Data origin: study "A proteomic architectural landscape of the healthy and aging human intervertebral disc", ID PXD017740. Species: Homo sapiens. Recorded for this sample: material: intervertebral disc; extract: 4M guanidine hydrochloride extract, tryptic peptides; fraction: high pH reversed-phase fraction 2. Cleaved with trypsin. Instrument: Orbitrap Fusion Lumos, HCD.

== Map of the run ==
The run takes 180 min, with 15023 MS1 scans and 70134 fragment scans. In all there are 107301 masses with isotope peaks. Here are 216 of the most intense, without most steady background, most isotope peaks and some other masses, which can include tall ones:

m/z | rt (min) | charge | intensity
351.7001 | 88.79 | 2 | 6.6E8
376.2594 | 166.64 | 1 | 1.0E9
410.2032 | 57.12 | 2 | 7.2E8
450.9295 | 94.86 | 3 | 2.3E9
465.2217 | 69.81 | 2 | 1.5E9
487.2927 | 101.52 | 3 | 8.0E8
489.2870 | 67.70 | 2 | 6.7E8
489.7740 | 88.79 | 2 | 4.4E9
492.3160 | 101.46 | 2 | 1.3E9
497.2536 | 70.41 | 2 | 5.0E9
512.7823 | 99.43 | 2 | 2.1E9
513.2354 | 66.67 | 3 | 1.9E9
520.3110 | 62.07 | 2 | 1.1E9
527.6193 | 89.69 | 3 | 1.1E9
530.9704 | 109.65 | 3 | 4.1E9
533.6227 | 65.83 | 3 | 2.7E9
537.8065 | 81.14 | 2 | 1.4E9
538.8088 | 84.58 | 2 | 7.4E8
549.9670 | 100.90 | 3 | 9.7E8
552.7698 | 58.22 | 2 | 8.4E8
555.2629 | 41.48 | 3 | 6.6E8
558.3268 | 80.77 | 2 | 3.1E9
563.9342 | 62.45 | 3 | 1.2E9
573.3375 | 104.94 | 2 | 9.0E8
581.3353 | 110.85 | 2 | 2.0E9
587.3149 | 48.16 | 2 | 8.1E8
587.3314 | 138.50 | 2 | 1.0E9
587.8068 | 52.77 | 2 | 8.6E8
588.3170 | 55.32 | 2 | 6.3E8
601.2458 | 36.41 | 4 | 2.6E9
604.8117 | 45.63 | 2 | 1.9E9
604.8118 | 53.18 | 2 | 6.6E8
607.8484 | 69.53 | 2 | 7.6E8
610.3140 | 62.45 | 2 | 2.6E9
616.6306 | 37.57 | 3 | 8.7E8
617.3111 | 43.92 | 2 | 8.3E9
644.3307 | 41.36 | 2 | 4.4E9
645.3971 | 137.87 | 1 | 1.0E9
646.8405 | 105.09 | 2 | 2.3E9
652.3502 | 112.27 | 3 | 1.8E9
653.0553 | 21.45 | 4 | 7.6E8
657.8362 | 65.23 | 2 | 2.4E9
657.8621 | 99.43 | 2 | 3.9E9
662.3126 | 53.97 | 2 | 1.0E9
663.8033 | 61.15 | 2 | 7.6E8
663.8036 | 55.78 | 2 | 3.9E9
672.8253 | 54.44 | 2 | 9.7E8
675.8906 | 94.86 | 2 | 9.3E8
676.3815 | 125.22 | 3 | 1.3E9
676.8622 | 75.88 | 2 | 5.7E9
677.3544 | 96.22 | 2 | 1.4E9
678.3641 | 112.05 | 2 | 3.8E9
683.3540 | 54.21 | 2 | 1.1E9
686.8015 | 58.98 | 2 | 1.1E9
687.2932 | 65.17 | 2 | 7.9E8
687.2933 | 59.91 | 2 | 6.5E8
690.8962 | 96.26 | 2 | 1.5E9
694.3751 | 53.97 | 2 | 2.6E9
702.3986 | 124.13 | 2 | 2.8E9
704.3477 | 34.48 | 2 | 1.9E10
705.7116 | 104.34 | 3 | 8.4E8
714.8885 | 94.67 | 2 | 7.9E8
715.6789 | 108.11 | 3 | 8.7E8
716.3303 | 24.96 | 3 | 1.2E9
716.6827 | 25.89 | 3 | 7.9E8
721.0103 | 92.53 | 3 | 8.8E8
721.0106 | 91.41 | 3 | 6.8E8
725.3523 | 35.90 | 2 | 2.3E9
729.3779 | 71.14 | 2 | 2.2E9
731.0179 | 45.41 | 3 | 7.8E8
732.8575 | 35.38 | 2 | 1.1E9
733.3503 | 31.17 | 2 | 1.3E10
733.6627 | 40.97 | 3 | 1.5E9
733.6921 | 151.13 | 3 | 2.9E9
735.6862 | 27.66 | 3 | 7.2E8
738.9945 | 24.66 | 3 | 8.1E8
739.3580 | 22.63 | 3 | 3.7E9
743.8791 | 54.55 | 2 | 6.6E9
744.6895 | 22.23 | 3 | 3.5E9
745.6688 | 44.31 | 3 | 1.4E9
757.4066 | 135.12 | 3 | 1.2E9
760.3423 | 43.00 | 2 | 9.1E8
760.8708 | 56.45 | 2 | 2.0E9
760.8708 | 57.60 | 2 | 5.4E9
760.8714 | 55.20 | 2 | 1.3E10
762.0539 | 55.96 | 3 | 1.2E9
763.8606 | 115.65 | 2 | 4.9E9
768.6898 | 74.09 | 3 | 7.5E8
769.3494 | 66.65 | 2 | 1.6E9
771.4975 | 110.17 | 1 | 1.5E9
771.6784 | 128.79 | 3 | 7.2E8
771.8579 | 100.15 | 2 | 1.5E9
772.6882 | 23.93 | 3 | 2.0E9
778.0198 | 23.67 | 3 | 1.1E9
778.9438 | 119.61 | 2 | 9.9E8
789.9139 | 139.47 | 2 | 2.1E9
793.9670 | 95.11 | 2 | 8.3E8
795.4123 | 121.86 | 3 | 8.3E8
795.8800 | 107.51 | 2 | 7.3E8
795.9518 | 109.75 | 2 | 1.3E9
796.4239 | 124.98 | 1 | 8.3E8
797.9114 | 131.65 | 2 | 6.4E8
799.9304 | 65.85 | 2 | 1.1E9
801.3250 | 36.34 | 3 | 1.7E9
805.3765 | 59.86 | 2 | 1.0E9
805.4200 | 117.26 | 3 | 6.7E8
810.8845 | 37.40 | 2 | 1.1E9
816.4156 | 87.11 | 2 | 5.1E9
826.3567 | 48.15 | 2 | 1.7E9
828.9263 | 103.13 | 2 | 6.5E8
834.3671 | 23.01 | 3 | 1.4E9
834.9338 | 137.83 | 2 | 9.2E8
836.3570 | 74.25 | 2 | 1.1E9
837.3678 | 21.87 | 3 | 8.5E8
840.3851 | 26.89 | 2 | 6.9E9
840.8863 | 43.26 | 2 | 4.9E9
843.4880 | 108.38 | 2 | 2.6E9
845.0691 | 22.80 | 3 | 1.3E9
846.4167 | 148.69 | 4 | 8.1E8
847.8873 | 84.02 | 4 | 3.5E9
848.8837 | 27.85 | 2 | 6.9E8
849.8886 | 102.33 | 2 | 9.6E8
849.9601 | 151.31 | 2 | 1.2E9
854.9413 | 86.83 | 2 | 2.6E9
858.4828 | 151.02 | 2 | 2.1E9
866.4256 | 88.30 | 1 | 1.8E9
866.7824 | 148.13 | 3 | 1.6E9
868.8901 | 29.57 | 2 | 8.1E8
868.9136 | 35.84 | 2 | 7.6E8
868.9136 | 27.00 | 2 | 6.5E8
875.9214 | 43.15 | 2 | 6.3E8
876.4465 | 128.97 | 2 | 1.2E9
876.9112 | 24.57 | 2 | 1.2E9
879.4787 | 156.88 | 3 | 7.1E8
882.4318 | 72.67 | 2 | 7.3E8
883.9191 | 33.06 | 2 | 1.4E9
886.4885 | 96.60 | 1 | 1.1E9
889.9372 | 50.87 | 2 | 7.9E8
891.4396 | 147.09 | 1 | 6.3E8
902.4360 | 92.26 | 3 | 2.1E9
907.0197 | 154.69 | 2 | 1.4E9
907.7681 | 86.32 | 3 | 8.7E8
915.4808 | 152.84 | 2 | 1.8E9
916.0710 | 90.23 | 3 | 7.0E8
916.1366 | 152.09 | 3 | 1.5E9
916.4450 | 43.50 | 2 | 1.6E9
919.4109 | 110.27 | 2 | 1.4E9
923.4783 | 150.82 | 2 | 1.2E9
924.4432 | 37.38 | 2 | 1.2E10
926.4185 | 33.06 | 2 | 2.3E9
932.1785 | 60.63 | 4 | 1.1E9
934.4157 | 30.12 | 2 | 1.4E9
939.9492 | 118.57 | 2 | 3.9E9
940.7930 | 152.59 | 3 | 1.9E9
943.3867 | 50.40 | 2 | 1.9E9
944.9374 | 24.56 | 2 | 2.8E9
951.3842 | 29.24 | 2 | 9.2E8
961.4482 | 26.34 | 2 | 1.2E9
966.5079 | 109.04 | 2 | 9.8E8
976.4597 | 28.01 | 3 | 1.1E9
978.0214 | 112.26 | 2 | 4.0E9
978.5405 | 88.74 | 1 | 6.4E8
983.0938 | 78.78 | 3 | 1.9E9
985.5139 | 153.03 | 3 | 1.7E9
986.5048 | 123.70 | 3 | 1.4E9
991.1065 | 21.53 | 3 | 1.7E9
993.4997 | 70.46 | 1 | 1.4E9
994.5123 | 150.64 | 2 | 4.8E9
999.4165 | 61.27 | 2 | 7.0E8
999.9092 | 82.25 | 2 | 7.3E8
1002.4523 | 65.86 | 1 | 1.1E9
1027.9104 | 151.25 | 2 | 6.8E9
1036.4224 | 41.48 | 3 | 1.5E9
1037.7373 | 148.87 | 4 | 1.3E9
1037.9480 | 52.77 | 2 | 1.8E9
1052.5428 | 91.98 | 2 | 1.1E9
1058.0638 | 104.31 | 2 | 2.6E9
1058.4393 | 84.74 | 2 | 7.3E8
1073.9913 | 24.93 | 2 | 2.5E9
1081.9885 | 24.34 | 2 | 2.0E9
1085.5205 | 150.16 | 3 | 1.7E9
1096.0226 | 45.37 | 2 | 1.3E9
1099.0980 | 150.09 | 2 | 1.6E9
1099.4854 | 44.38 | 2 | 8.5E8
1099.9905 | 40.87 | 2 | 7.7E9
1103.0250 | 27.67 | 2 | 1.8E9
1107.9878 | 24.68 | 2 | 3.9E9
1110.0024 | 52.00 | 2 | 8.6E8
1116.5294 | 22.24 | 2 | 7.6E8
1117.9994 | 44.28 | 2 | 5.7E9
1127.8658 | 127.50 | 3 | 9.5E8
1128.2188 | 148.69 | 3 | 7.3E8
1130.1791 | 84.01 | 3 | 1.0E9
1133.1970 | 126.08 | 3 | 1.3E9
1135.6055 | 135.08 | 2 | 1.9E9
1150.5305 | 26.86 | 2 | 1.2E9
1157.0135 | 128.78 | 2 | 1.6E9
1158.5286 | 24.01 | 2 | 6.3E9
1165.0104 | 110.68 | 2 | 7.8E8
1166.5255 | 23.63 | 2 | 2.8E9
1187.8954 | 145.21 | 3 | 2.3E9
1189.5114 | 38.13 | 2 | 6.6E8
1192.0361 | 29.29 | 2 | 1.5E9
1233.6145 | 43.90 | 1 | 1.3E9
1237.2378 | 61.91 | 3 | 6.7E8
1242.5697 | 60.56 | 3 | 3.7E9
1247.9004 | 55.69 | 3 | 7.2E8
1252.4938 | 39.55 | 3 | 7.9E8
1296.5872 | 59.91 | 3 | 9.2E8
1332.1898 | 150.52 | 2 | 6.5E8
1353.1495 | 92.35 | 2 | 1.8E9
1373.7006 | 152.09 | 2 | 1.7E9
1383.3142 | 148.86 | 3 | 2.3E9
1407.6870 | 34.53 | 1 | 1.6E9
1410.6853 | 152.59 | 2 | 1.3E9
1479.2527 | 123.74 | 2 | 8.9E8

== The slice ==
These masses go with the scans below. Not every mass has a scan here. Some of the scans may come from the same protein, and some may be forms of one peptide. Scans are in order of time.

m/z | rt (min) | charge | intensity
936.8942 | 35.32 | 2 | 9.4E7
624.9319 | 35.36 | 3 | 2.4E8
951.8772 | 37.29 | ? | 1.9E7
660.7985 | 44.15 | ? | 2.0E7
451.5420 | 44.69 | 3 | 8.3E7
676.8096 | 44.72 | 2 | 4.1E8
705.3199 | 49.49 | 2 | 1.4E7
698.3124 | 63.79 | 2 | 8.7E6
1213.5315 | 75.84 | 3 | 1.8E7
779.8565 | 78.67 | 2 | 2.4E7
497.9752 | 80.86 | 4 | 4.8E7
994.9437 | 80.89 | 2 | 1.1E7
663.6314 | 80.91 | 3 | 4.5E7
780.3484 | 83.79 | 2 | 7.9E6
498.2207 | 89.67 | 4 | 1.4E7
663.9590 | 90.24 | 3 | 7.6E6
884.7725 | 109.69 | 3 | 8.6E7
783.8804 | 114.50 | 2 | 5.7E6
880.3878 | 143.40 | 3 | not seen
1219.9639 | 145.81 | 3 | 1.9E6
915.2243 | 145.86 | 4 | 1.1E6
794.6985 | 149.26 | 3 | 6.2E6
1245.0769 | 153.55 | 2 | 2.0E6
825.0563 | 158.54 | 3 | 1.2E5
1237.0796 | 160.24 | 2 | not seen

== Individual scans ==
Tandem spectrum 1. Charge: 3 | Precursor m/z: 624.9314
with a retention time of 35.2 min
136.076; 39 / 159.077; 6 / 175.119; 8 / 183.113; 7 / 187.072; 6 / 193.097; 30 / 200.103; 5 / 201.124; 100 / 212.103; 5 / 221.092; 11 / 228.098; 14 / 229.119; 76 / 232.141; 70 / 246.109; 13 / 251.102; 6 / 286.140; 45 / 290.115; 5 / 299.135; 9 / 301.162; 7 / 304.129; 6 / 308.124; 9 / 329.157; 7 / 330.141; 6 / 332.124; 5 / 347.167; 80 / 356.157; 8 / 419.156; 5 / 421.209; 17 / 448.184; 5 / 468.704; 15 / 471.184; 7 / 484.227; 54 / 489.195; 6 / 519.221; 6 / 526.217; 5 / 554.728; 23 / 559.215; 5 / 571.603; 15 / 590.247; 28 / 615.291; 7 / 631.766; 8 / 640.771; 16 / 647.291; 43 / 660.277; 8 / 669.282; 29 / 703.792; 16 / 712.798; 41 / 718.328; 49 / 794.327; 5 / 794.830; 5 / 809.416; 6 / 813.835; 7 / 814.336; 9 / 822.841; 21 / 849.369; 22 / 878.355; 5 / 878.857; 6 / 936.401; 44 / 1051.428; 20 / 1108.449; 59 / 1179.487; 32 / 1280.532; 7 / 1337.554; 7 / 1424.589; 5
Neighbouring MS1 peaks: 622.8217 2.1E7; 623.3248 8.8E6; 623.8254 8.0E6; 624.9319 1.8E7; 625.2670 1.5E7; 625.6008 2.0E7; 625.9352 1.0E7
First choice: VEGYSGTAGDSMAYHN(+0.98)GR
Confidence in the match: near certain, 99%
Next best: none
From: Tenascin (TNC, P24821)
Peak assignments: 201.124 a2, 347.167 y3, 229.119 b2, 232.141 y2, 1108.449 y10, 484.227 y4, 718.328 y6, 286.140 b3, 936.401 y8, 647.291 y5, 712.798 y14++, 136.076 immonium Y, 1179.487 y11, 193.097 int. GY-CO, 669.282 y13++, 590.247 y11++, 554.728 y10++, 849.369 y7, 822.841 y16++, 1051.428 y9, 640.771 y12++, 703.792 y14-H2O++, 468.704 y8++, 228.098 int. SGT-H2O, 246.109 int. SGT, 221.092 int. GY, 308.124 int. GYS, 814.336 y16-H2O++ isotope, 175.119 y1, 660.277 y13-H2O++, 631.766 y12-H2O++, 813.835 y16-H2O++, 1280.532 y12, 329.157 y3-H2O, 1337.554 y13, 878.857 y17-H2O++ isotope, 187.072 int. EG, 330.141 y3-NH3, 159.077 int. GT, 251.102 int. YS, 290.115 int. SMA, 1424.589 y14, 794.830 y15++ isotope, 878.355 y17-H2O++, 526.217 y9++, 794.327 y15++

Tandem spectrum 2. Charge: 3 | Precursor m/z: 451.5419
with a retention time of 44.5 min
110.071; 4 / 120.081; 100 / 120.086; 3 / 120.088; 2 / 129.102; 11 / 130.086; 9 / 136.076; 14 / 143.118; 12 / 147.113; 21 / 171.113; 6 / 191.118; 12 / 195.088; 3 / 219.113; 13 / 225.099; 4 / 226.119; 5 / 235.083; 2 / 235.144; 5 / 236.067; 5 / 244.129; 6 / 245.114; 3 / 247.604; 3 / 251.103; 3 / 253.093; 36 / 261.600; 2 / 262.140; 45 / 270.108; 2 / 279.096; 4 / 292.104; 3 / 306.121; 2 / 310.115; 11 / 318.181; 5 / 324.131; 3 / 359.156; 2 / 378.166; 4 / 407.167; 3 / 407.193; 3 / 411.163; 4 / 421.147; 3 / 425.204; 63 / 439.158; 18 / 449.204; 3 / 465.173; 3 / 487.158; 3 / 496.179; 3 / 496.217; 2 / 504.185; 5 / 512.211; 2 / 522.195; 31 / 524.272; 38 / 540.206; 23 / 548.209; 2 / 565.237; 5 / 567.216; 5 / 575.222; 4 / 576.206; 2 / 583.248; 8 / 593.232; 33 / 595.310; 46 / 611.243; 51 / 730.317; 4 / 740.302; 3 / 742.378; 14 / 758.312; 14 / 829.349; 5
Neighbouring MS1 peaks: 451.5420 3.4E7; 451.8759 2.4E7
First choice: DHGETAFAVYDK
Confidence in the match: near certain, 99%
Next best: none
From: Tenascin (TNC, P24821)
Peak assignments: 120.081 immonium F, 425.204 y3, 611.243 b6, 595.310 y5, 262.140 y2, 524.272 y4, 253.093 b2, 593.232 b6-H2O, 522.195 b5-H2O, 540.206 b5, 147.113 y1, 439.158 b4, 742.378 y6, 136.076 immonium Y, 758.312 b7, 219.113 int. AF, 143.118 int. AV-CO, 191.118 int. AF-CO, 129.102 y1-H2O, 310.115 b3, 130.086 y1-NH3, 583.248 a6, 171.113 int. AV, 244.129 y2-H2O, 829.349 b8, 318.181 int. FAV, 730.317 a7, 225.099 a2, 411.163 a4, 279.096 int. YD, 378.166 int. VYD, 110.071 immonium H, 324.131 int. HGE, 421.147 b4-H2O, 740.302 b7-H2O, 245.114 y2-NH3, 407.193 y3-H2O, 195.088 int. HG, 251.103 int. YD-CO, 449.204 int. ETAF, 292.104 b3-H2O, 512.211 a5, 261.600 b5-H2O++, 306.121 int. HGE-H2O, 235.083 b2-H2O, 359.156 int. GETA

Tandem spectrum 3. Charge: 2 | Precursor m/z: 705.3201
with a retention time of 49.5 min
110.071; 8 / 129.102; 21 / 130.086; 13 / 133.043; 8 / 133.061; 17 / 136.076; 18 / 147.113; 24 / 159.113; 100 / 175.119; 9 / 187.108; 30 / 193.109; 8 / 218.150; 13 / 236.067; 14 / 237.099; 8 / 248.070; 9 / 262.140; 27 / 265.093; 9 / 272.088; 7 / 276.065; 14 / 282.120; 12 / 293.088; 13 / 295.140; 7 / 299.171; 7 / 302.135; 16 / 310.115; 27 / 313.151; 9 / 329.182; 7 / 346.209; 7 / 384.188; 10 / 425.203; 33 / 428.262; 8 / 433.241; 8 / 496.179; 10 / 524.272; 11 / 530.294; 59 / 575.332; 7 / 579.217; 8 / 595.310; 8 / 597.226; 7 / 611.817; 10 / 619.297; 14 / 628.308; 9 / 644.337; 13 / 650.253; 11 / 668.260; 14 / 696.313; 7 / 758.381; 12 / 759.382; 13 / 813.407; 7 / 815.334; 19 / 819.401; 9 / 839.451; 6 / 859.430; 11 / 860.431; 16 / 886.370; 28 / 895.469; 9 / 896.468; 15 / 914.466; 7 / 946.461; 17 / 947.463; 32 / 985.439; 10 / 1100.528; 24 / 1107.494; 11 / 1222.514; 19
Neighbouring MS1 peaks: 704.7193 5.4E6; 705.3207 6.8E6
Relative to scan 2, the neutral mass is about 57.02 Da heavier. Recurring here: that scan's y1, y2, y3, y4 and y5. Shifted by that mass: that scan's b2 to 310.115, b4 to 496.179, b5 to 597.226, b6 to 668.260, b7 to 815.334.
First choice: (+57.02)-DHGETAFAVYDK
Confidence in the match: likely, 75%
Next best: DH(+57.02)GETAFAVYDK - long shot, 10%; D(+57.02)HGETAFAVYDK - long shot, 5%
Positional isomers that this scan does not fully resolve.
From: Tenascin (TNC, P24821)
Peak assignments, assuming the first: 425.203 y3, 886.370 b8, 310.115 b2, 262.140 y2, 147.113 y1, 1100.528 y10, 129.102 y1-H2O, 815.334 b7, 136.076 immonium Y, 302.135 int. ETA, 668.260 b6, 619.297 y11++, 130.086 y1-NH3, 282.120 a2, 524.272 y4, 650.253 b6-H2O, 985.439 b9, 496.179 b4, 110.071 immonium H, 595.310 y5, 579.217 b5-H2O, 696.313 precursor-H2O++, 813.407 y7, 914.466 y8, 597.226 b5

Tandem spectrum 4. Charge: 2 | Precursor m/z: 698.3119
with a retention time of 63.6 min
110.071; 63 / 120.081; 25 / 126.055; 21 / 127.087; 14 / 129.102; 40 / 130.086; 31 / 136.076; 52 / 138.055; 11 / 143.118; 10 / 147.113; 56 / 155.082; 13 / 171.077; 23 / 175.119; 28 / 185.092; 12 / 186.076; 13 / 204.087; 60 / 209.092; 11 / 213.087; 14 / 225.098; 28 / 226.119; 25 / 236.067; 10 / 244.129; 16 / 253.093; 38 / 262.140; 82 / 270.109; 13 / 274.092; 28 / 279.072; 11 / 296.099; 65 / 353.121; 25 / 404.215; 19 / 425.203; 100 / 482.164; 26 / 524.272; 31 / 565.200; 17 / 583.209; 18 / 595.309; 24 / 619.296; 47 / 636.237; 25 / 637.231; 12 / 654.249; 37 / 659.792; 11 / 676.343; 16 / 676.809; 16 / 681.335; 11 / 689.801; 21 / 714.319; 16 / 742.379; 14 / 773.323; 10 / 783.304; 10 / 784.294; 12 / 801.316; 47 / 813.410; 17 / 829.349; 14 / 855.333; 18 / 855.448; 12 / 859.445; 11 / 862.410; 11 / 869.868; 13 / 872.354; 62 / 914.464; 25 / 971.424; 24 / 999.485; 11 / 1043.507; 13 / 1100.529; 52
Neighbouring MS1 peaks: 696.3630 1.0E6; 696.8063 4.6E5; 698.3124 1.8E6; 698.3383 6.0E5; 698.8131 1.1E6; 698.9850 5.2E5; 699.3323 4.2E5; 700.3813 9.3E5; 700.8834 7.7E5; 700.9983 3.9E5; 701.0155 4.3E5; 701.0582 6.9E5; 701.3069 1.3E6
Compared with scan 2, the neutral mass is about 43.01 Da heavier. Recurring here: that scan's y1, y2, y3, y4, y5 and y6. Moved by the same mass: scan 2's b2 to 296.099, b3 to 353.121, b4 to 482.164, b5 to 583.209, b6 to 654.249.
First choice: (+43.01)-DHGETAFAVYDK
Confidence in the match: very likely, 90%
Next best: none
From: Tenascin (TNC, P24821)
Peak assignments: 425.203 y3, 262.140 y2, 296.099 b2, 110.071 immonium H, 872.354 b8, 147.113 y1, 136.076 immonium Y, 1100.529 y10, 801.316 b7, 619.296 y11++, 129.102 y1-H2O, 654.249 b6, 524.272 y4, 130.086 y1-NH3, 482.164 b4, 914.464 y8, 120.081 immonium F, 353.121 b3, 636.237 b6-H2O, 971.424 b9, 595.309 y5, 689.801 precursor-NH3++, 583.209 b5, 565.200 b5-H2O, 813.410 y7, 244.129 y2-H2O, 742.379 y6, 1043.507 y9, 783.304 b7-H2O, 773.323 a7

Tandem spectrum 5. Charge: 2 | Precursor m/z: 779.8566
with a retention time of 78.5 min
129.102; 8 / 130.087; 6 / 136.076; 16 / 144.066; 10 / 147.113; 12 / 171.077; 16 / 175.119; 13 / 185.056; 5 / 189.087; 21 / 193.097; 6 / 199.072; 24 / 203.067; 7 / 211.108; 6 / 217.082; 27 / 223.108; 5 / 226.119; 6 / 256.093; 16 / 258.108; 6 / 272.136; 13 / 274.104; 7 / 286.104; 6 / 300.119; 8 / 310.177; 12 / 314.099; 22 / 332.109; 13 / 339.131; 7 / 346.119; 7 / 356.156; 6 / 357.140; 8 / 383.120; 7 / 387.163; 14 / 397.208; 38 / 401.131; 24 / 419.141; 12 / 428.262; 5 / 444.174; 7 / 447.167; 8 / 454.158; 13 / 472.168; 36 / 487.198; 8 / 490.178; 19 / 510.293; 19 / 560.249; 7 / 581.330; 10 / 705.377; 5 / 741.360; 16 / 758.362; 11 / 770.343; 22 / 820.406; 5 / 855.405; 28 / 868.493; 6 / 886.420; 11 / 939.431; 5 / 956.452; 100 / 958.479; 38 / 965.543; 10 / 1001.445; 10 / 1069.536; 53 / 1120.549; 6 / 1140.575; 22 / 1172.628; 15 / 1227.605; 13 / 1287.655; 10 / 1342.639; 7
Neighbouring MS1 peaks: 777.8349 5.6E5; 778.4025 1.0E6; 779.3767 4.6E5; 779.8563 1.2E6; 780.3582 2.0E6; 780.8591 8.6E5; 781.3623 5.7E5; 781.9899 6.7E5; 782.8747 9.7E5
First choice: DTDSAITNC(+57.02)ALSYK
Confidence in the match: near certain, 99%
Next best: none
From: Tenascin (TNC, P24821)
Peak assignments: 956.452 y8, 1069.536 y9, 397.208 y3, 472.168 b5-H2O, 855.405 y7, 217.082 b2, 401.131 b4-H2O, 199.072 b2-H2O, 1140.575 y10, 314.099 b3-H2O, 189.087 a2, 510.293 y4, 490.178 b5, 741.360 y6, 136.076 immonium Y, 256.093 int. DSA-H2O, 1227.605 y11, 332.109 b3, 147.113 y1, 419.141 b4, 310.177 y2, 581.330 y5, 447.167 int. TNC(+57.02)A, 129.102 y1-H2O, 274.104 int. DSA, 203.067 int. DS, 346.119 int. NC(+57.02)A, 1342.639 y12, 130.087 y1-NH3, 939.431 y8-NH3, 185.056 int. DS-H2O

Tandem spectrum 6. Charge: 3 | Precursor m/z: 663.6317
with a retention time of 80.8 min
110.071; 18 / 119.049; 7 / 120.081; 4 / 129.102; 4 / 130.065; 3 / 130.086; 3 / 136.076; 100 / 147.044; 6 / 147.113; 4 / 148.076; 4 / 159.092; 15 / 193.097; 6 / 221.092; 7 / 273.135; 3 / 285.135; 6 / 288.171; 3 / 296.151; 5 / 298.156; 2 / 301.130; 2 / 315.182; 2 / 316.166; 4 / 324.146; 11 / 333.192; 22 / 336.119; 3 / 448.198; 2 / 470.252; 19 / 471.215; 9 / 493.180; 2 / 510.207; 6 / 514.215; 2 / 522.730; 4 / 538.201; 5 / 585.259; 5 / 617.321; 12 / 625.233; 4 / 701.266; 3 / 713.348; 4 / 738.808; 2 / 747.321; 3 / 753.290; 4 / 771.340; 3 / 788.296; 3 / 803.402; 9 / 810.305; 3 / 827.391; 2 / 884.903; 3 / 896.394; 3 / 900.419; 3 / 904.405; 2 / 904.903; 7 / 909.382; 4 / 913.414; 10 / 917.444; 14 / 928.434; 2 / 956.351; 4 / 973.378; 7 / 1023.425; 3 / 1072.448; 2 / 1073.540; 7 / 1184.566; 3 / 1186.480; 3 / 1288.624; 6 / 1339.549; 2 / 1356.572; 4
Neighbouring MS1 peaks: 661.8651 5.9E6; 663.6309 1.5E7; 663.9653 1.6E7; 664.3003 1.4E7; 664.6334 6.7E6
First choice: YGDNNHSQGVNWFHWK
Confidence in the match: near certain, 99%
Next best: none
From: Tenascin (TNC, P24821)
Peak assignments: 136.076 immonium Y, 333.192 y2, 470.252 y3, 110.071 immonium H, 159.092 immonium W, 917.444 y6, 617.321 y4, 324.146 int. HW, 913.414 y15++, 471.215 int. WFH, 803.402 y5, 973.378 b9, 221.092 b2, 904.903 y15-NH3++, 1073.540 y8, 193.097 a2, 1288.624 y10, 285.135 int. FH, 296.151 int. HW-CO, 585.259 int. NWFH, 129.102 y1-H2O, 120.081 immonium F, 713.348 y11++, 316.166 y2-NH3, 956.351 b9-NH3, 147.113 y1, 900.419 y6-NH3, 884.903 y14++, 1184.566 y9-NH3, 701.266 b6, 336.119 b3, 788.296 b7, 273.135 int. NW-CO, 130.086 y1-NH3, 1186.480 b11, 448.198 int. NWF, 301.130 int. NW, 1072.448 b10, 827.391 y13++, 315.182 y2-H2O, 904.405 y15-H2O++

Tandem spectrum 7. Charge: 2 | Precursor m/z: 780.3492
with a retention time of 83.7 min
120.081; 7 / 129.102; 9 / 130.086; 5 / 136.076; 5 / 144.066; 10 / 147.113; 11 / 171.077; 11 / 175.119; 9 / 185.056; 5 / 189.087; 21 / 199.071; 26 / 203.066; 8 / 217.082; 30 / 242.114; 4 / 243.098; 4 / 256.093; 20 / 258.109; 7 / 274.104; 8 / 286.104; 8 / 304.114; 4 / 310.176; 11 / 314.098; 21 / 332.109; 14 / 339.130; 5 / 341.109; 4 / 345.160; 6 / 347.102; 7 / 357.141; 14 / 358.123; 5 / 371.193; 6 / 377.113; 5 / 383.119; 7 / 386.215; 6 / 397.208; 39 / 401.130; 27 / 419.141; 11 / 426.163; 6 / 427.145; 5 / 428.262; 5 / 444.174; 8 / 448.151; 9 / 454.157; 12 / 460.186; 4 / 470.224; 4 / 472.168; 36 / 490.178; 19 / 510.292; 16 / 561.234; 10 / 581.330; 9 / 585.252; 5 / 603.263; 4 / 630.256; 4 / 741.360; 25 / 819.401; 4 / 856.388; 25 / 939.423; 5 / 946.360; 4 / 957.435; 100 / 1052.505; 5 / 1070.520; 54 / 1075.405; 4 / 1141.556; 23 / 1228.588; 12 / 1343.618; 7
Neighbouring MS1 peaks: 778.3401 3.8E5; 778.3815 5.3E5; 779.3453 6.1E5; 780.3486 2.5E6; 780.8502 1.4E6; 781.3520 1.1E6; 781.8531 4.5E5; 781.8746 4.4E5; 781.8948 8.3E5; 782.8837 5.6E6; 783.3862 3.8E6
Relative to scan 5, this peptide measures about 0.99 Da heavier. Recurring here: that scan's b4, b5, y1, y2, y3, y4, y5 and y6. Moved by the same mass: scan 5's y7 to 856.388, y8 to 957.435, y9 to 1070.520, y10 to 1141.556, y11 to 1228.588.
First choice: DTDSAITN(+0.98)C(+57.02)ALSYK
Confidence in the match: near certain, 99%
Next best: none
From: Tenascin (TNC, P24821)
Peak assignments: 957.435 y8, 1070.520 y9, 397.208 y3, 472.168 b5-H2O, 217.082 b2, 401.130 b4-H2O, 199.071 b2-H2O, 741.360 y6, 856.388 y7, 1141.556 y10, 314.098 b3-H2O, 189.087 a2, 256.093 int. DSA-H2O, 490.178 b5, 510.292 y4, 332.109 b3, 1228.588 y11, 419.141 b4, 310.176 y2, 147.113 y1, 129.102 y1-H2O, 448.151 int. TN(+0.98)C(+57.02)A, 581.330 y5, 203.066 int. DS, 274.104 int. DSA, 1343.618 y12, 347.102 int. N(+0.98)C(+57.02)A, 345.160 int. C(+57.02)AL, 185.056 int. DS-H2O, 130.086 y1-NH3, 939.423 y8-H2O, 136.076 immonium Y, 585.252 b6-H2O, 1052.505 y9-H2O, 377.113 int. TN(+0.98)C(+57.02), 603.263 b6, 460.186 int. N(+0.98)C(+57.02)AL, 304.114 a3

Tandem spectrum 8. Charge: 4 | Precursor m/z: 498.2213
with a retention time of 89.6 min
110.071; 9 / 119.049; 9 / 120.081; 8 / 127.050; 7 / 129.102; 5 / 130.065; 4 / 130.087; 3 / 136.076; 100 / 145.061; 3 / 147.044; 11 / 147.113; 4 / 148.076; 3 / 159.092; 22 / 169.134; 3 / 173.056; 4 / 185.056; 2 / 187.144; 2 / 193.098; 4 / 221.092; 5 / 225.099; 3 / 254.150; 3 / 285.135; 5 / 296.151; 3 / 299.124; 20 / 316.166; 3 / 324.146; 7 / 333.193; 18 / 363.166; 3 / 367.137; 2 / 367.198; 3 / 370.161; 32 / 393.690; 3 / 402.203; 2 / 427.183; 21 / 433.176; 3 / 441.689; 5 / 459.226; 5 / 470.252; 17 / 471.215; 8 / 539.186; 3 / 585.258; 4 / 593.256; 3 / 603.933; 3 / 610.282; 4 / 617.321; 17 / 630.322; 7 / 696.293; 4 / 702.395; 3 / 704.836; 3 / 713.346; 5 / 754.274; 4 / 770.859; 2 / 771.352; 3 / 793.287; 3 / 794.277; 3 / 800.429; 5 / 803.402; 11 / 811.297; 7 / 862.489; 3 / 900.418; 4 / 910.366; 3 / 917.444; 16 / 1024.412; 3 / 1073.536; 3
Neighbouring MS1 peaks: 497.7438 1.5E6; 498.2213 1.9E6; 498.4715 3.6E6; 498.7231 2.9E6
Compared with scan 6, this peptide measures about 0.98 Da heavier. Shared peaks include that scan's y1, y2, y3, y4, y5, y6, y8 and y11++.
First choice: YGDNN(+0.98)HSQGVNWFHWK
Confidence in the match: likely, 80%
Next best: YGDN(+0.98)NHSQGVNWFHWK - long shot, 15%
Positional isomers that this scan does not fully resolve.
From: Tenascin (TNC, P24821)
Peak assignments, assuming the first: 136.076 immonium Y, 159.092 immonium W, 333.193 y2, 617.321 y4, 470.252 y3, 917.444 y6, 803.402 y5, 110.071 immonium H, 471.215 int. WFH, 120.081 immonium F, 324.146 int. HW, 713.346 y11++, 221.092 b2, 285.135 int. FH, 459.226 y6++, 129.102 y1-H2O, 193.098 a2, 173.056 int. GD, 585.258 int. NWFH, 900.418 y6-NH3, 147.113 y1, 225.099 int. HS, 393.690 y5-NH3++, 296.151 int. HW-CO, 1073.536 y8, 130.087 y1-NH3, 316.166 y2-NH3, 704.836 y11-NH3++, 145.061 int. GD-CO, 367.137 int. NN(+0.98)H, 770.859 y12++, 402.203 y5++

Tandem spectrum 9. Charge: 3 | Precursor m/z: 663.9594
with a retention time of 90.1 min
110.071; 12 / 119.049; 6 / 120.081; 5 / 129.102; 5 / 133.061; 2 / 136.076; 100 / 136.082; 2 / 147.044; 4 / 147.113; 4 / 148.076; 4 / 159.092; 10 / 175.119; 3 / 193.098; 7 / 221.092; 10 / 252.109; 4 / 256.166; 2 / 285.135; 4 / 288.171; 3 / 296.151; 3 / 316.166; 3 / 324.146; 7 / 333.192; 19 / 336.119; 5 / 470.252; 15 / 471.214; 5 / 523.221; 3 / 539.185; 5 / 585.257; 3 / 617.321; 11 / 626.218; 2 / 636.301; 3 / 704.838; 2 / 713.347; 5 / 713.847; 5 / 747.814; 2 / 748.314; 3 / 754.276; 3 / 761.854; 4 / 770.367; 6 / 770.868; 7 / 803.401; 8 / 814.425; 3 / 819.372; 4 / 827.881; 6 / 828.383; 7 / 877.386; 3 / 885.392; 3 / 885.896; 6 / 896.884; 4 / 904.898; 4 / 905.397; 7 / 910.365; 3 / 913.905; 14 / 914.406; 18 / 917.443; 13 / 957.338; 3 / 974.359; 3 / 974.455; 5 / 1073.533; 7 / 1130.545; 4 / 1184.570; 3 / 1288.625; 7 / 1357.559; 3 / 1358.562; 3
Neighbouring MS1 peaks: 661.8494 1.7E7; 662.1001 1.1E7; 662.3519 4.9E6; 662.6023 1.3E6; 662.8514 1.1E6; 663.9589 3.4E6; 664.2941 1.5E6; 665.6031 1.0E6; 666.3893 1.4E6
Against scan 6, this peptide measures about 0.98 Da heavier. Recurring here: that scan's y2, y3, y4, y5, y6, y8, y10 and y11++. Moved by the same mass, divided by the ion's charge: that scan's b9 to 974.359, y13++ to 827.881, y14++ to 885.392, y15++ to 913.905.
First choice: YGDN(+0.98)NHSQGVNWFHWK
Confidence in the match: likely, 75%
Next best: YGDNN(+0.98)HSQGVNWFHWK - long shot, 25%
Positional isomers that this scan does not fully resolve.
From: Tenascin (TNC, P24821)
Peak assignments, assuming the first: 136.076 immonium Y, 333.192 y2, 914.406 y15++ isotope, 470.252 y3, 913.905 y15++, 917.443 y6, 110.071 immonium H, 617.321 y4, 221.092 b2, 159.092 immonium W, 803.401 y5, 1073.533 y8, 828.383 y13++ isotope, 193.098 a2, 905.397 y15-NH3++, 770.868 y12++ isotope, 324.146 int. HW, 1288.625 y10, 770.367 y12++, 827.881 y13++, 885.896 y14++ isotope, 713.847 y11++ isotope, 129.102 y1-H2O, 471.214 int. WFH, 120.081 immonium F, 336.119 b3, 713.347 y11++, 147.113 y1, 904.898 y15-H2O++, 252.109 int. NH, 819.372 y13-NH3++, 285.135 int. FH, 761.854 y12-NH3++, 885.392 y14++, 1184.570 y9-NH3, 296.151 int. HW-CO, 585.257 int. NWFH, 974.359 b9, 316.166 y2-NH3, 636.301 y10-NH3++, 957.338 b9-NH3, 704.838 y11-NH3++

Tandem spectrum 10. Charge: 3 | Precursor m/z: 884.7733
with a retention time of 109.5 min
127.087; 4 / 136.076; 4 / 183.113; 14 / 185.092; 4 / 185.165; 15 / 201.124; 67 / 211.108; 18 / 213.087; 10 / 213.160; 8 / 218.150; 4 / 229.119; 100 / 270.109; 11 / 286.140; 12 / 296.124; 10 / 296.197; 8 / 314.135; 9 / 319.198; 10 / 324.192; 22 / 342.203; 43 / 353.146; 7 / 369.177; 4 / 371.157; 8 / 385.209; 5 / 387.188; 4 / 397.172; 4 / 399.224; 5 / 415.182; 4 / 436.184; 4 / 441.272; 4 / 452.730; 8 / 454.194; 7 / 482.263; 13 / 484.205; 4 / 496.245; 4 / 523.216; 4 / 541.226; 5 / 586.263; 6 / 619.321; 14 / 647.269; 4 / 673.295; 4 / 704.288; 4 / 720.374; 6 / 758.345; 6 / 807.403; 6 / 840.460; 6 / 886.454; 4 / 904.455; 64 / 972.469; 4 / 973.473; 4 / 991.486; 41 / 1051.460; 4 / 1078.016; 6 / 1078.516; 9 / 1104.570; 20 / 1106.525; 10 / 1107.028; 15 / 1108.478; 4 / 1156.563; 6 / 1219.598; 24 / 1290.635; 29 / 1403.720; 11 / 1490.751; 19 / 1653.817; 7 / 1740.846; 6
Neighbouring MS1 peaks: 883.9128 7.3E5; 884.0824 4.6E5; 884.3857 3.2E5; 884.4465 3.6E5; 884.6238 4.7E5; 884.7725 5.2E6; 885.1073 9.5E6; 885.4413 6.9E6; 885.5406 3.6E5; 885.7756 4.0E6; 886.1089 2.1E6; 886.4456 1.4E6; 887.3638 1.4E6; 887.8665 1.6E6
First choice: EVIVGPDTTSYSLADLSPSTHYTAK
Confidence in the match: near certain, 99%
Next best: none
From: Tenascin (TNC, P24821)
Peak assignments: 229.119 b2, 201.124 a2, 904.455 y8, 342.203 b3, 991.486 y9, 1290.635 y12, 1219.598 y11, 324.192 b3-H2O, 1104.570 y10, 1490.751 y14, 211.108 b2-H2O, 185.165 int. VI-CO, 1107.028 y21++ isotope, 619.321 y5, 482.263 y4, 286.140 int. PST, 270.109 int. GPD, 1403.720 y13, 296.124 int. PDT-H2O, 319.198 y3, 213.087 int. PD, 1106.525 y21++, 314.135 int. PDT, 1078.516 y20++ isotope, 371.157 int. GPDT, 452.730 y8++, 213.160 int. VI, 1653.817 y15, 1740.846 y16, 720.374 y6, 807.403 y7, 1078.016 y20++, 586.263 int. PSTHY, 385.209 int. LSPS, 387.188 int. SLAD, 369.177 int. VGPD, 136.076 immonium Y, 973.473 y9-H2O, 441.272 b4, 496.245 y9++, 415.182 int. PDTT, 218.150 y2, 185.092 int. SP

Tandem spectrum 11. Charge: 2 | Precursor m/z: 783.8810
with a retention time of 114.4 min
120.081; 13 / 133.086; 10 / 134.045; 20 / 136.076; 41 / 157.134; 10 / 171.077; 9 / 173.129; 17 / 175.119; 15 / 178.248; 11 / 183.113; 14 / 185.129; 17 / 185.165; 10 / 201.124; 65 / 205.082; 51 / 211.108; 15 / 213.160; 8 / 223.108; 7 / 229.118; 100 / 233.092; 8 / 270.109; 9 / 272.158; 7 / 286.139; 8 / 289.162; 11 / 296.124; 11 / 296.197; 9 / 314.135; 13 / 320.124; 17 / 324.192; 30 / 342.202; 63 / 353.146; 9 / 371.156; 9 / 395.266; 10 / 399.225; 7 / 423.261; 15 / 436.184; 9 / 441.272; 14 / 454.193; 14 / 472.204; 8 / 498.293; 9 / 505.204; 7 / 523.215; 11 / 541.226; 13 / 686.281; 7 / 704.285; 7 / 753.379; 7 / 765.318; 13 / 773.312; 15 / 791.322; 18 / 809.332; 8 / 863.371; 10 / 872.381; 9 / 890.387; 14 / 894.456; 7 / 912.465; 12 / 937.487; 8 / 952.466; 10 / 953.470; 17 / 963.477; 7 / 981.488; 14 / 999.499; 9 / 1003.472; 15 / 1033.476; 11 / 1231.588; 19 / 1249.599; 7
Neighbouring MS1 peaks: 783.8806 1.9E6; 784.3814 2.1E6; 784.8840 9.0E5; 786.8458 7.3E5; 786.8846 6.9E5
Relative to scan 10, the neutral mass is about 1085.55 Da lighter. Recurring here: that scan's b2, b3 and b4. Moved by the same mass: scan 10's y11 to 134.045 (y1 here), y12 to 205.082 (y2 here).
First choice: EVIVGPDTTSYSLAD
Confidence in the match: near certain, 99%
Next best: none
From: Tenascin (TNC, P24821)
Peak assignments: 229.118 b2, 201.124 a2, 342.202 b3, 205.082 y2, 136.076 immonium Y, 324.192 b3-H2O, 134.045 y1, 1231.588 b12-H2O, 185.129 int. LA, 211.108 b2-H2O, 423.261 b4-H2O, 441.272 b4, 981.488 b10-H2O, 314.135 int. PDT, 912.465 b9, 296.124 int. PDT-H2O, 185.165 int. VI-CO, 157.134 int. LA-CO, 371.156 int. GPDT, 498.293 b5, 270.109 int. GPD, 999.499 b10, 213.160 int. VI, 894.456 b9-H2O, 1249.599 b12, 272.158 int. SLA

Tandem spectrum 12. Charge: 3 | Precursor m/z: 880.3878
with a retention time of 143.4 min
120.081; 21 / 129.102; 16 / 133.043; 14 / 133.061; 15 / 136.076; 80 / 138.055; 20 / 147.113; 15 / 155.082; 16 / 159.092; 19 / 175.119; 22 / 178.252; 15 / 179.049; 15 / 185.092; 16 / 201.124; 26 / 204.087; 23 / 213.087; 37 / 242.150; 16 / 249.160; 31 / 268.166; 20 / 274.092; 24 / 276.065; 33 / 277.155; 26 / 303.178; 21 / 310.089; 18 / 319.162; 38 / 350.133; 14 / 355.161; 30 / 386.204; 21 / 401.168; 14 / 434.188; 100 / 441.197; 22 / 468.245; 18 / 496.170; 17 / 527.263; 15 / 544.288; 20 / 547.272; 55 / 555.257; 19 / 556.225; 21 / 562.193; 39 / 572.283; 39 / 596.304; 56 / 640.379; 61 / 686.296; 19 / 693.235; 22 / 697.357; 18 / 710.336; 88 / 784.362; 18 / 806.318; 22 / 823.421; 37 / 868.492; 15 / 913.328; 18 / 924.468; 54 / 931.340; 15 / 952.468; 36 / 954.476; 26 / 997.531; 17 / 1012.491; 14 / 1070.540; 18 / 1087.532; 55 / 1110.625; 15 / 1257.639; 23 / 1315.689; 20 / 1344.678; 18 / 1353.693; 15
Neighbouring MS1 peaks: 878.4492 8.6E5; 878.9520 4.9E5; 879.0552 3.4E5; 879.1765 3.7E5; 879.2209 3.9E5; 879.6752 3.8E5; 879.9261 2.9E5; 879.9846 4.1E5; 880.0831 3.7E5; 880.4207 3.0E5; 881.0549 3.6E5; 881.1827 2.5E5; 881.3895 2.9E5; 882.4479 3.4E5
First choice: DC(+57.02)SQAMLN(+0.98)GDTTSGLYTIYLN(+0.98)GDK
Confidence in the match: very likely, 90%
Next best: none
From: Tenascin (TNC, P24821)
Peak assignments: 434.188 y4, 710.336 y6, 136.076 immonium Y, 1087.532 y9, 547.272 y5, 924.468 y8, 562.193 b5, 319.162 y3, 823.421 y7, 276.065 b2, 1257.639 y11, 806.318 b7, 693.235 b6, 1344.678 y12, 129.102 y1-H2O, 147.113 y1, 133.043 immonium C(cam), 401.168 int. LN(+0.98)GD

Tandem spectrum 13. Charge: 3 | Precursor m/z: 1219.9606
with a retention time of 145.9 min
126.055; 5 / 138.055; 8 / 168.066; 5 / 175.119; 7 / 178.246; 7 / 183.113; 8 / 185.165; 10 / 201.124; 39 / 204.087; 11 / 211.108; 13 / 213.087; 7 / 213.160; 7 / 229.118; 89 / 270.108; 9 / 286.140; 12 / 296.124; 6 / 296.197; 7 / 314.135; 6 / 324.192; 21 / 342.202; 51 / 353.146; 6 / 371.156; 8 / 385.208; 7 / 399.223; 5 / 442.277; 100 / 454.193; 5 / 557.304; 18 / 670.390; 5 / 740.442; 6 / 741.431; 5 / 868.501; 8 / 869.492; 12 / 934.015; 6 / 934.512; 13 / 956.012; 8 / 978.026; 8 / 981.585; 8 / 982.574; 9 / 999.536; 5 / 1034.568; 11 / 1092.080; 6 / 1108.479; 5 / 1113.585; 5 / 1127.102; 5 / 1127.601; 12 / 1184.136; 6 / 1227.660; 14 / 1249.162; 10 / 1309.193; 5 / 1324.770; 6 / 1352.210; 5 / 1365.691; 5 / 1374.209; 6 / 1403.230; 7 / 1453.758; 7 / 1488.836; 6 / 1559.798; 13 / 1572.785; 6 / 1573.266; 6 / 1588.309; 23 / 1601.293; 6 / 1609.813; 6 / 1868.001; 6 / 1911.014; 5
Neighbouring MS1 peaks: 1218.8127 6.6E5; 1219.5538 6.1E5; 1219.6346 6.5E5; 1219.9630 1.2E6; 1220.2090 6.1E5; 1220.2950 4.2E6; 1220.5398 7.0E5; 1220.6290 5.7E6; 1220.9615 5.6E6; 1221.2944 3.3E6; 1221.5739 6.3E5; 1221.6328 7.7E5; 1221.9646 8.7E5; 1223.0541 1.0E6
First choice: unidentified

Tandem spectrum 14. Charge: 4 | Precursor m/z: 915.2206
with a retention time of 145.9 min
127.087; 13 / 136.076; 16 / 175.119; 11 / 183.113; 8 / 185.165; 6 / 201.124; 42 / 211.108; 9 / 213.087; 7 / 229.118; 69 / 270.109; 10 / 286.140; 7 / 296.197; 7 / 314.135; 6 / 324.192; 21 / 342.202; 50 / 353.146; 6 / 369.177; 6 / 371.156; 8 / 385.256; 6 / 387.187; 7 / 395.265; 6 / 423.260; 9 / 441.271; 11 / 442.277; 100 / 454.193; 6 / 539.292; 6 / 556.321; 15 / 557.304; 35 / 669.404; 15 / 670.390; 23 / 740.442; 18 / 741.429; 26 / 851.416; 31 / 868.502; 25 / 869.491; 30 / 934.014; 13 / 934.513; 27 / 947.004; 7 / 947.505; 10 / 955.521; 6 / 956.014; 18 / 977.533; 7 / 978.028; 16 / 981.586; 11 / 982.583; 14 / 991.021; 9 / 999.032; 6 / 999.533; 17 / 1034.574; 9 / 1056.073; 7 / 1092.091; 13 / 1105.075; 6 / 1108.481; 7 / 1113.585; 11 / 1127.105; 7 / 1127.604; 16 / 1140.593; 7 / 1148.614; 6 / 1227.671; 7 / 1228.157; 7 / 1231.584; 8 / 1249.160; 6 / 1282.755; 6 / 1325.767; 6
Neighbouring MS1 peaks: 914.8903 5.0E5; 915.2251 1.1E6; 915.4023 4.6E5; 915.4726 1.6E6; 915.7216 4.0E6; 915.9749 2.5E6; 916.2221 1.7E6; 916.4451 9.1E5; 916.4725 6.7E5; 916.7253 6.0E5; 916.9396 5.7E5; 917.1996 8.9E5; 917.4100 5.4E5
First choice: EVIVGPDTTSYSLADLSPSTHYTAK(+43.01)IQALNGPLR
Confidence in the match: long shot, 30%
Next best: none
From: Tenascin (TNC, P24821), if the peptide is right
Peak assignments: 442.277 y4, 229.118 b2, 342.202 b3, 201.124 a2, 868.502 y8, 324.192 b3-H2O, 740.442 y7, 136.076 immonium Y, 669.404 y6, 556.321 y5, 441.271 b4, 175.119 y1, 981.586 y9, 270.109 int. GPD, 947.505 y17-NH3++ isotope, 423.260 b4-H2O, 211.108 b2-H2O, 371.156 int. GPDT, 1231.584 b12-H2O, 947.004 y17-NH3++, 286.140 int. PST, 387.187 int. SLAD, 213.087 int. PD, 314.135 int. PDT, 385.256 y3, 955.521 y17++, 1148.614 y21++, 539.292 y5-NH3, 999.032 y18++, 369.177 int. VGPD

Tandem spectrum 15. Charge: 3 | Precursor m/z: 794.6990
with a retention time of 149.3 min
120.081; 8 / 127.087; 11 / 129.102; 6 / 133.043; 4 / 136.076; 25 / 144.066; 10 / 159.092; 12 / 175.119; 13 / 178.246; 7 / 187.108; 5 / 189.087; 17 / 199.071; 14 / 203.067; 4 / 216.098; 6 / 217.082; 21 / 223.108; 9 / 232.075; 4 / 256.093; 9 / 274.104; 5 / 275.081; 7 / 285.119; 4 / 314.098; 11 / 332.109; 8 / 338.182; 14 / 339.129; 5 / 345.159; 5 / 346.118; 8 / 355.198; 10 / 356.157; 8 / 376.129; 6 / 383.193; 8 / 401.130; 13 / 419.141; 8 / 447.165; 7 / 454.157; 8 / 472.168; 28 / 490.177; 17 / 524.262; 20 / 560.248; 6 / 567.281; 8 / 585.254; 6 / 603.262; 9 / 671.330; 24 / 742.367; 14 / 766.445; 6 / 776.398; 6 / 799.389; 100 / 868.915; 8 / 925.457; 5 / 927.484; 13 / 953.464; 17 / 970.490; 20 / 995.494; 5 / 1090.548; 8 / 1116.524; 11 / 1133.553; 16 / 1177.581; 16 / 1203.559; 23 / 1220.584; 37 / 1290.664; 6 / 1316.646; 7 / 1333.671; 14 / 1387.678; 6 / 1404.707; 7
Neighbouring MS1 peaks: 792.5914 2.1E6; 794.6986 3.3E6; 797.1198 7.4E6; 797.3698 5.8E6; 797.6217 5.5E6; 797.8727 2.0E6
Relative to scan 5, this peptide measures about 823.38 Da heavier. The peaks in common include scan 5's b2, b3, b4 and b5. Moved by the same mass: that scan's y1 to 970.490 (y7 here), y2 to 1133.553 (y8 here), y3 to 1220.584 (y9 here), y4 to 1333.671 (y10 here), y5 to 1404.707 (y11 here).
First choice: DTDSAITNC(+57.02)ALSYK(+43.01)GAFWYR
Confidence in the match: very likely, 90%
Next best: none
From: Tenascin (TNC, P24821)
Peak assignments: 799.389 y6, 1220.584 y9, 472.168 b5-H2O, 136.076 immonium Y, 671.330 y4, 1203.559 y9-NH3, 217.082 b2, 524.262 y3, 970.490 y7, 490.177 b5, 953.464 y7-NH3, 189.087 a2, 1133.553 y8, 1333.671 y10, 742.367 y5, 199.071 b2-H2O, 338.182 y2, 401.130 b4-H2O, 175.119 y1, 159.092 immonium W, 314.098 b3-H2O, 1116.524 y8-NH3, 603.262 b6, 256.093 int. DSA-H2O, 120.081 immonium F, 332.109 b3, 567.281 y8++, 346.118 int. NC(+57.02)A, 419.141 b4, 1404.707 y11, 1316.646 y10-NH3, 447.165 int. TNC(+57.02)A, 275.081 int. NC(+57.02), 216.098 int. TN, 1387.678 y11-NH3, 376.129 int. TNC(+57.02), 585.254 b6-H2O, 274.104 int. DSA, 345.159 int. C(+57.02)AL, 133.043 immonium C(cam), 203.067 int. DS, 232.075 int. C(+57.02)A

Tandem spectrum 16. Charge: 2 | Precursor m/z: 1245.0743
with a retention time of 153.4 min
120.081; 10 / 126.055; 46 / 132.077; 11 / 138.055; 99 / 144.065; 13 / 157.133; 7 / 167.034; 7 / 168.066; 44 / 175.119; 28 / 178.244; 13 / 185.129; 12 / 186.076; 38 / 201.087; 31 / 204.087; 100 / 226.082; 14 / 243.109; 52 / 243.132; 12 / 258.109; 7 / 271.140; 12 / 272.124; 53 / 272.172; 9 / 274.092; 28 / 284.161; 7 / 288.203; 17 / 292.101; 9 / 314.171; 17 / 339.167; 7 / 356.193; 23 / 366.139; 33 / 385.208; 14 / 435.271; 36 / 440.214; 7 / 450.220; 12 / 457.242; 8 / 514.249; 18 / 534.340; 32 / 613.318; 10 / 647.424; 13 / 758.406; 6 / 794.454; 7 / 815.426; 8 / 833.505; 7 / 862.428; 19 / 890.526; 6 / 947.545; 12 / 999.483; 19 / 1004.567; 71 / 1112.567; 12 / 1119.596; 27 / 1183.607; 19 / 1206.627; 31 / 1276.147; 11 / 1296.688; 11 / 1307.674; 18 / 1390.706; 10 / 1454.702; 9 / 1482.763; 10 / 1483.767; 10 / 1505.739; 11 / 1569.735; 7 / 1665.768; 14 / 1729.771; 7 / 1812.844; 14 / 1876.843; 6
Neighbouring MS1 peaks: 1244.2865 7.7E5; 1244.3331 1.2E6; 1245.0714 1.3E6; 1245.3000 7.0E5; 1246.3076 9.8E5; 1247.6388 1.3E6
First choice: AEALEVFC(+57.02)DM(+15.99)TSDGGGWIVFLR
Confidence in the match: near certain, 99%
Next best: none
From: Tenascin (TNC, P24821)
Peak assignments: 1004.567 y9, 272.124 b3, 435.271 y3, 534.340 y4, 1206.627 y11, 201.087 b2, 175.119 y1, 1119.596 y10, 1307.674 y12, 514.249 b5, 314.171 int. EAL, 288.203 y2, 1665.768 y15-CH4SO, 385.208 b4, 1812.844 y16-CH4SO, 647.424 y5, 947.545 y8, 1505.739 y14-CH4SO, 1390.706 y13-CH4SO, 120.081 immonium F, 613.318 b6, 1454.702 y13, 1729.771 y15, 1569.735 y14, 833.505 y6, 1876.843 y16, 890.526 y7

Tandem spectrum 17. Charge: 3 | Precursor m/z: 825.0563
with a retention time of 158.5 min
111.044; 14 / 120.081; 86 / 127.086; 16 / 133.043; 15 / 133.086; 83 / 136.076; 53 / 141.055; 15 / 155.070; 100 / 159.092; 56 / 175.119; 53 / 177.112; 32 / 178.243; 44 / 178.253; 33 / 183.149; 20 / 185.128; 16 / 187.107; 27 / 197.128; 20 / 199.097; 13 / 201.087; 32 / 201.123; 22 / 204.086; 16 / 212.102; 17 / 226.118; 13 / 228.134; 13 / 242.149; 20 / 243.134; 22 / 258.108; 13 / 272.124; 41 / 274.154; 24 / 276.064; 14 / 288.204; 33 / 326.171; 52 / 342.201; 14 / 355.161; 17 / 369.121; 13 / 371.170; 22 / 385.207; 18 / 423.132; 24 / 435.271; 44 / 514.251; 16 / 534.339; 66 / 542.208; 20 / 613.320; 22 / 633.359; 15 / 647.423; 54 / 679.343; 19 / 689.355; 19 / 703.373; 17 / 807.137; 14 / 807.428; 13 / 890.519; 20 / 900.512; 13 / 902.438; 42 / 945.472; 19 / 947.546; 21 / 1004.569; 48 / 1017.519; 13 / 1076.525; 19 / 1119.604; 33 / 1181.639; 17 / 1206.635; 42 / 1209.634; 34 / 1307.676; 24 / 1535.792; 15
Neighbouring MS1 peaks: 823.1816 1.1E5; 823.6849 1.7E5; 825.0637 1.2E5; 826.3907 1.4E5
Relative to scan 16, the neutral mass is about 15.99 Da lighter. The peaks in common include scan 16's y4, y5, y7, y8, y9, y10, y11 and y12.
First choice: AEALEVFC(+57.02)DMTSDGGGWIVFLR
Confidence in the match: near certain, 99%
Next best: none
From: Tenascin (TNC, P24821)
Peak assignments: 120.081 immonium F, 534.339 y4, 159.092 immonium W, 647.423 y5, 175.119 y1, 1004.569 y9, 435.271 y3, 1206.635 y11, 272.124 b3, 1119.604 y10, 288.204 y2, 201.087 b2, 423.132 int. FC(+57.02)D, 1307.676 y12, 613.320 b6, 947.546 y8, 890.519 y7, 385.207 b4, 514.251 b5, 133.043 immonium C(cam), 342.201 int. LEV

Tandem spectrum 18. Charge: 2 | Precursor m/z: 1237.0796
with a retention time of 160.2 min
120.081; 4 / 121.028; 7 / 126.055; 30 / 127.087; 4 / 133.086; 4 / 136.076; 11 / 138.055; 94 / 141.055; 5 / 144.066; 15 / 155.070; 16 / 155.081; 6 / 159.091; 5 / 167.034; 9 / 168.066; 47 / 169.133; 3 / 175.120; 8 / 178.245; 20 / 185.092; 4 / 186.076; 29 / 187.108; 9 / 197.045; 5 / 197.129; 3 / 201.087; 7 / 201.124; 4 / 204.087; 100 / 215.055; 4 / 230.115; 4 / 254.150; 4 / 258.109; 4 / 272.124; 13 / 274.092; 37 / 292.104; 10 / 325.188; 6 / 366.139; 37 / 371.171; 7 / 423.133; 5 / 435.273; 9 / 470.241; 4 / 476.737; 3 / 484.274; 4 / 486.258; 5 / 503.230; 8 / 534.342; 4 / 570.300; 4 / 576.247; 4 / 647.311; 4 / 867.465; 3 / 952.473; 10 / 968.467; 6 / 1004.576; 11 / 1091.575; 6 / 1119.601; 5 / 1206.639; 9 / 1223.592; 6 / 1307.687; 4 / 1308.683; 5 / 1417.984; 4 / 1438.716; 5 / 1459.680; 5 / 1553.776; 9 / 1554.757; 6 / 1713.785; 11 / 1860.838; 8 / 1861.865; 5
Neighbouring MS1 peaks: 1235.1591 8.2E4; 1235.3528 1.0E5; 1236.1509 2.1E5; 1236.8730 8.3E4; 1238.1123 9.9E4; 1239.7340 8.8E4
Same neutral mass as scan 17, in a different charge state, but 2 min later. The peaks in common include scan 17's b3, y1, y3, y4, y9, y10, y11 and y12.
First choice: AEALEVFC(+57.02)DMTSDGGGWIVFLR
Confidence in the match: very likely, 90%
Next best: none
From: Tenascin (TNC, P24821)
Peak assignments: 272.124 b3, 1713.785 y15, 1004.576 y9, 435.273 y3, 1206.639 y11, 175.120 y1, 1860.838 y16, 201.087 b2, 1119.601 y10, 159.091 immonium W, 1438.716 y13, 1308.683 y12 isotope, 120.081 immonium F, 1307.687 y12, 534.342 y4

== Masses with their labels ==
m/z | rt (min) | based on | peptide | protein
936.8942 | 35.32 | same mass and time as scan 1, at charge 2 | VEGYSGTAGDSMAYHN(+0.98)GR | TNC
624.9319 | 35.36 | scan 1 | VEGYSGTAGDSMAYHN(+0.98)GR | TNC
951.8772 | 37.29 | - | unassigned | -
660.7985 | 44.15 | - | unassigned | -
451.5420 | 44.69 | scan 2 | DHGETAFAVYDK | TNC
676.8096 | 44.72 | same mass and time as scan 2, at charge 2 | DHGETAFAVYDK | TNC
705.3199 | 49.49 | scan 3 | (+57.02)-DHGETAFAVYDK (site uncertain) | TNC
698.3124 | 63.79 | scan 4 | (+43.01)-DHGETAFAVYDK | TNC
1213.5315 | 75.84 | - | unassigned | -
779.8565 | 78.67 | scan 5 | DTDSAITNC(+57.02)ALSYK | TNC
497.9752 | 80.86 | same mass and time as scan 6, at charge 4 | YGDNNHSQGVNWFHWK | TNC
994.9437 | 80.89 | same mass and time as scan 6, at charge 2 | YGDNNHSQGVNWFHWK | TNC
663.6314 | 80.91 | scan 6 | YGDNNHSQGVNWFHWK | TNC
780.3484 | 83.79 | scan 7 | DTDSAITN(+0.98)C(+57.02)ALSYK | TNC
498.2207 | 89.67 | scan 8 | YGDNN(+0.98)HSQGVNWFHWK (site uncertain) | TNC
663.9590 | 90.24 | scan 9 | YGDN(+0.98)NHSQGVNWFHWK (site uncertain) | TNC
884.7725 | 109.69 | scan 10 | EVIVGPDTTSYSLADLSPSTHYTAK | TNC
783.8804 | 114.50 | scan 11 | EVIVGPDTTSYSLAD | TNC
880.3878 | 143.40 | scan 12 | DC(+57.02)SQAMLN(+0.98)GDTTSGLYTIYLN(+0.98)GDK | TNC
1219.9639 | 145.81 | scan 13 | unassigned | -
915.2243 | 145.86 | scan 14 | EVIVGPDTTSYSLADLSPSTHYTAK(+43.01)IQALNGPLR (only a guess) | TNC, if the peptide is right
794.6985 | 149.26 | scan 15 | DTDSAITNC(+57.02)ALSYK(+43.01)GAFWYR | TNC
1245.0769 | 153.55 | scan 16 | AEALEVFC(+57.02)DM(+15.99)TSDGGGWIVFLR | TNC
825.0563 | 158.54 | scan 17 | AEALEVFC(+57.02)DMTSDGGGWIVFLR | TNC
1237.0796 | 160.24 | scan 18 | AEALEVFC(+57.02)DMTSDGGGWIVFLR | TNC

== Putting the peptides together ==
- Scans 1, 2, 3, 4, 5, 6, 7, 8, 9, 10, 11, 12, 15, 16, 17 and 18: 9 peptides of Tenascin (TNC, P24821). These scans cover residues 1930-1954, 1983-2028, 2078-2089, 2103-2120, 2128-2147 and 2158-2173 of its 2201 residues. Scan 14 may belong here too.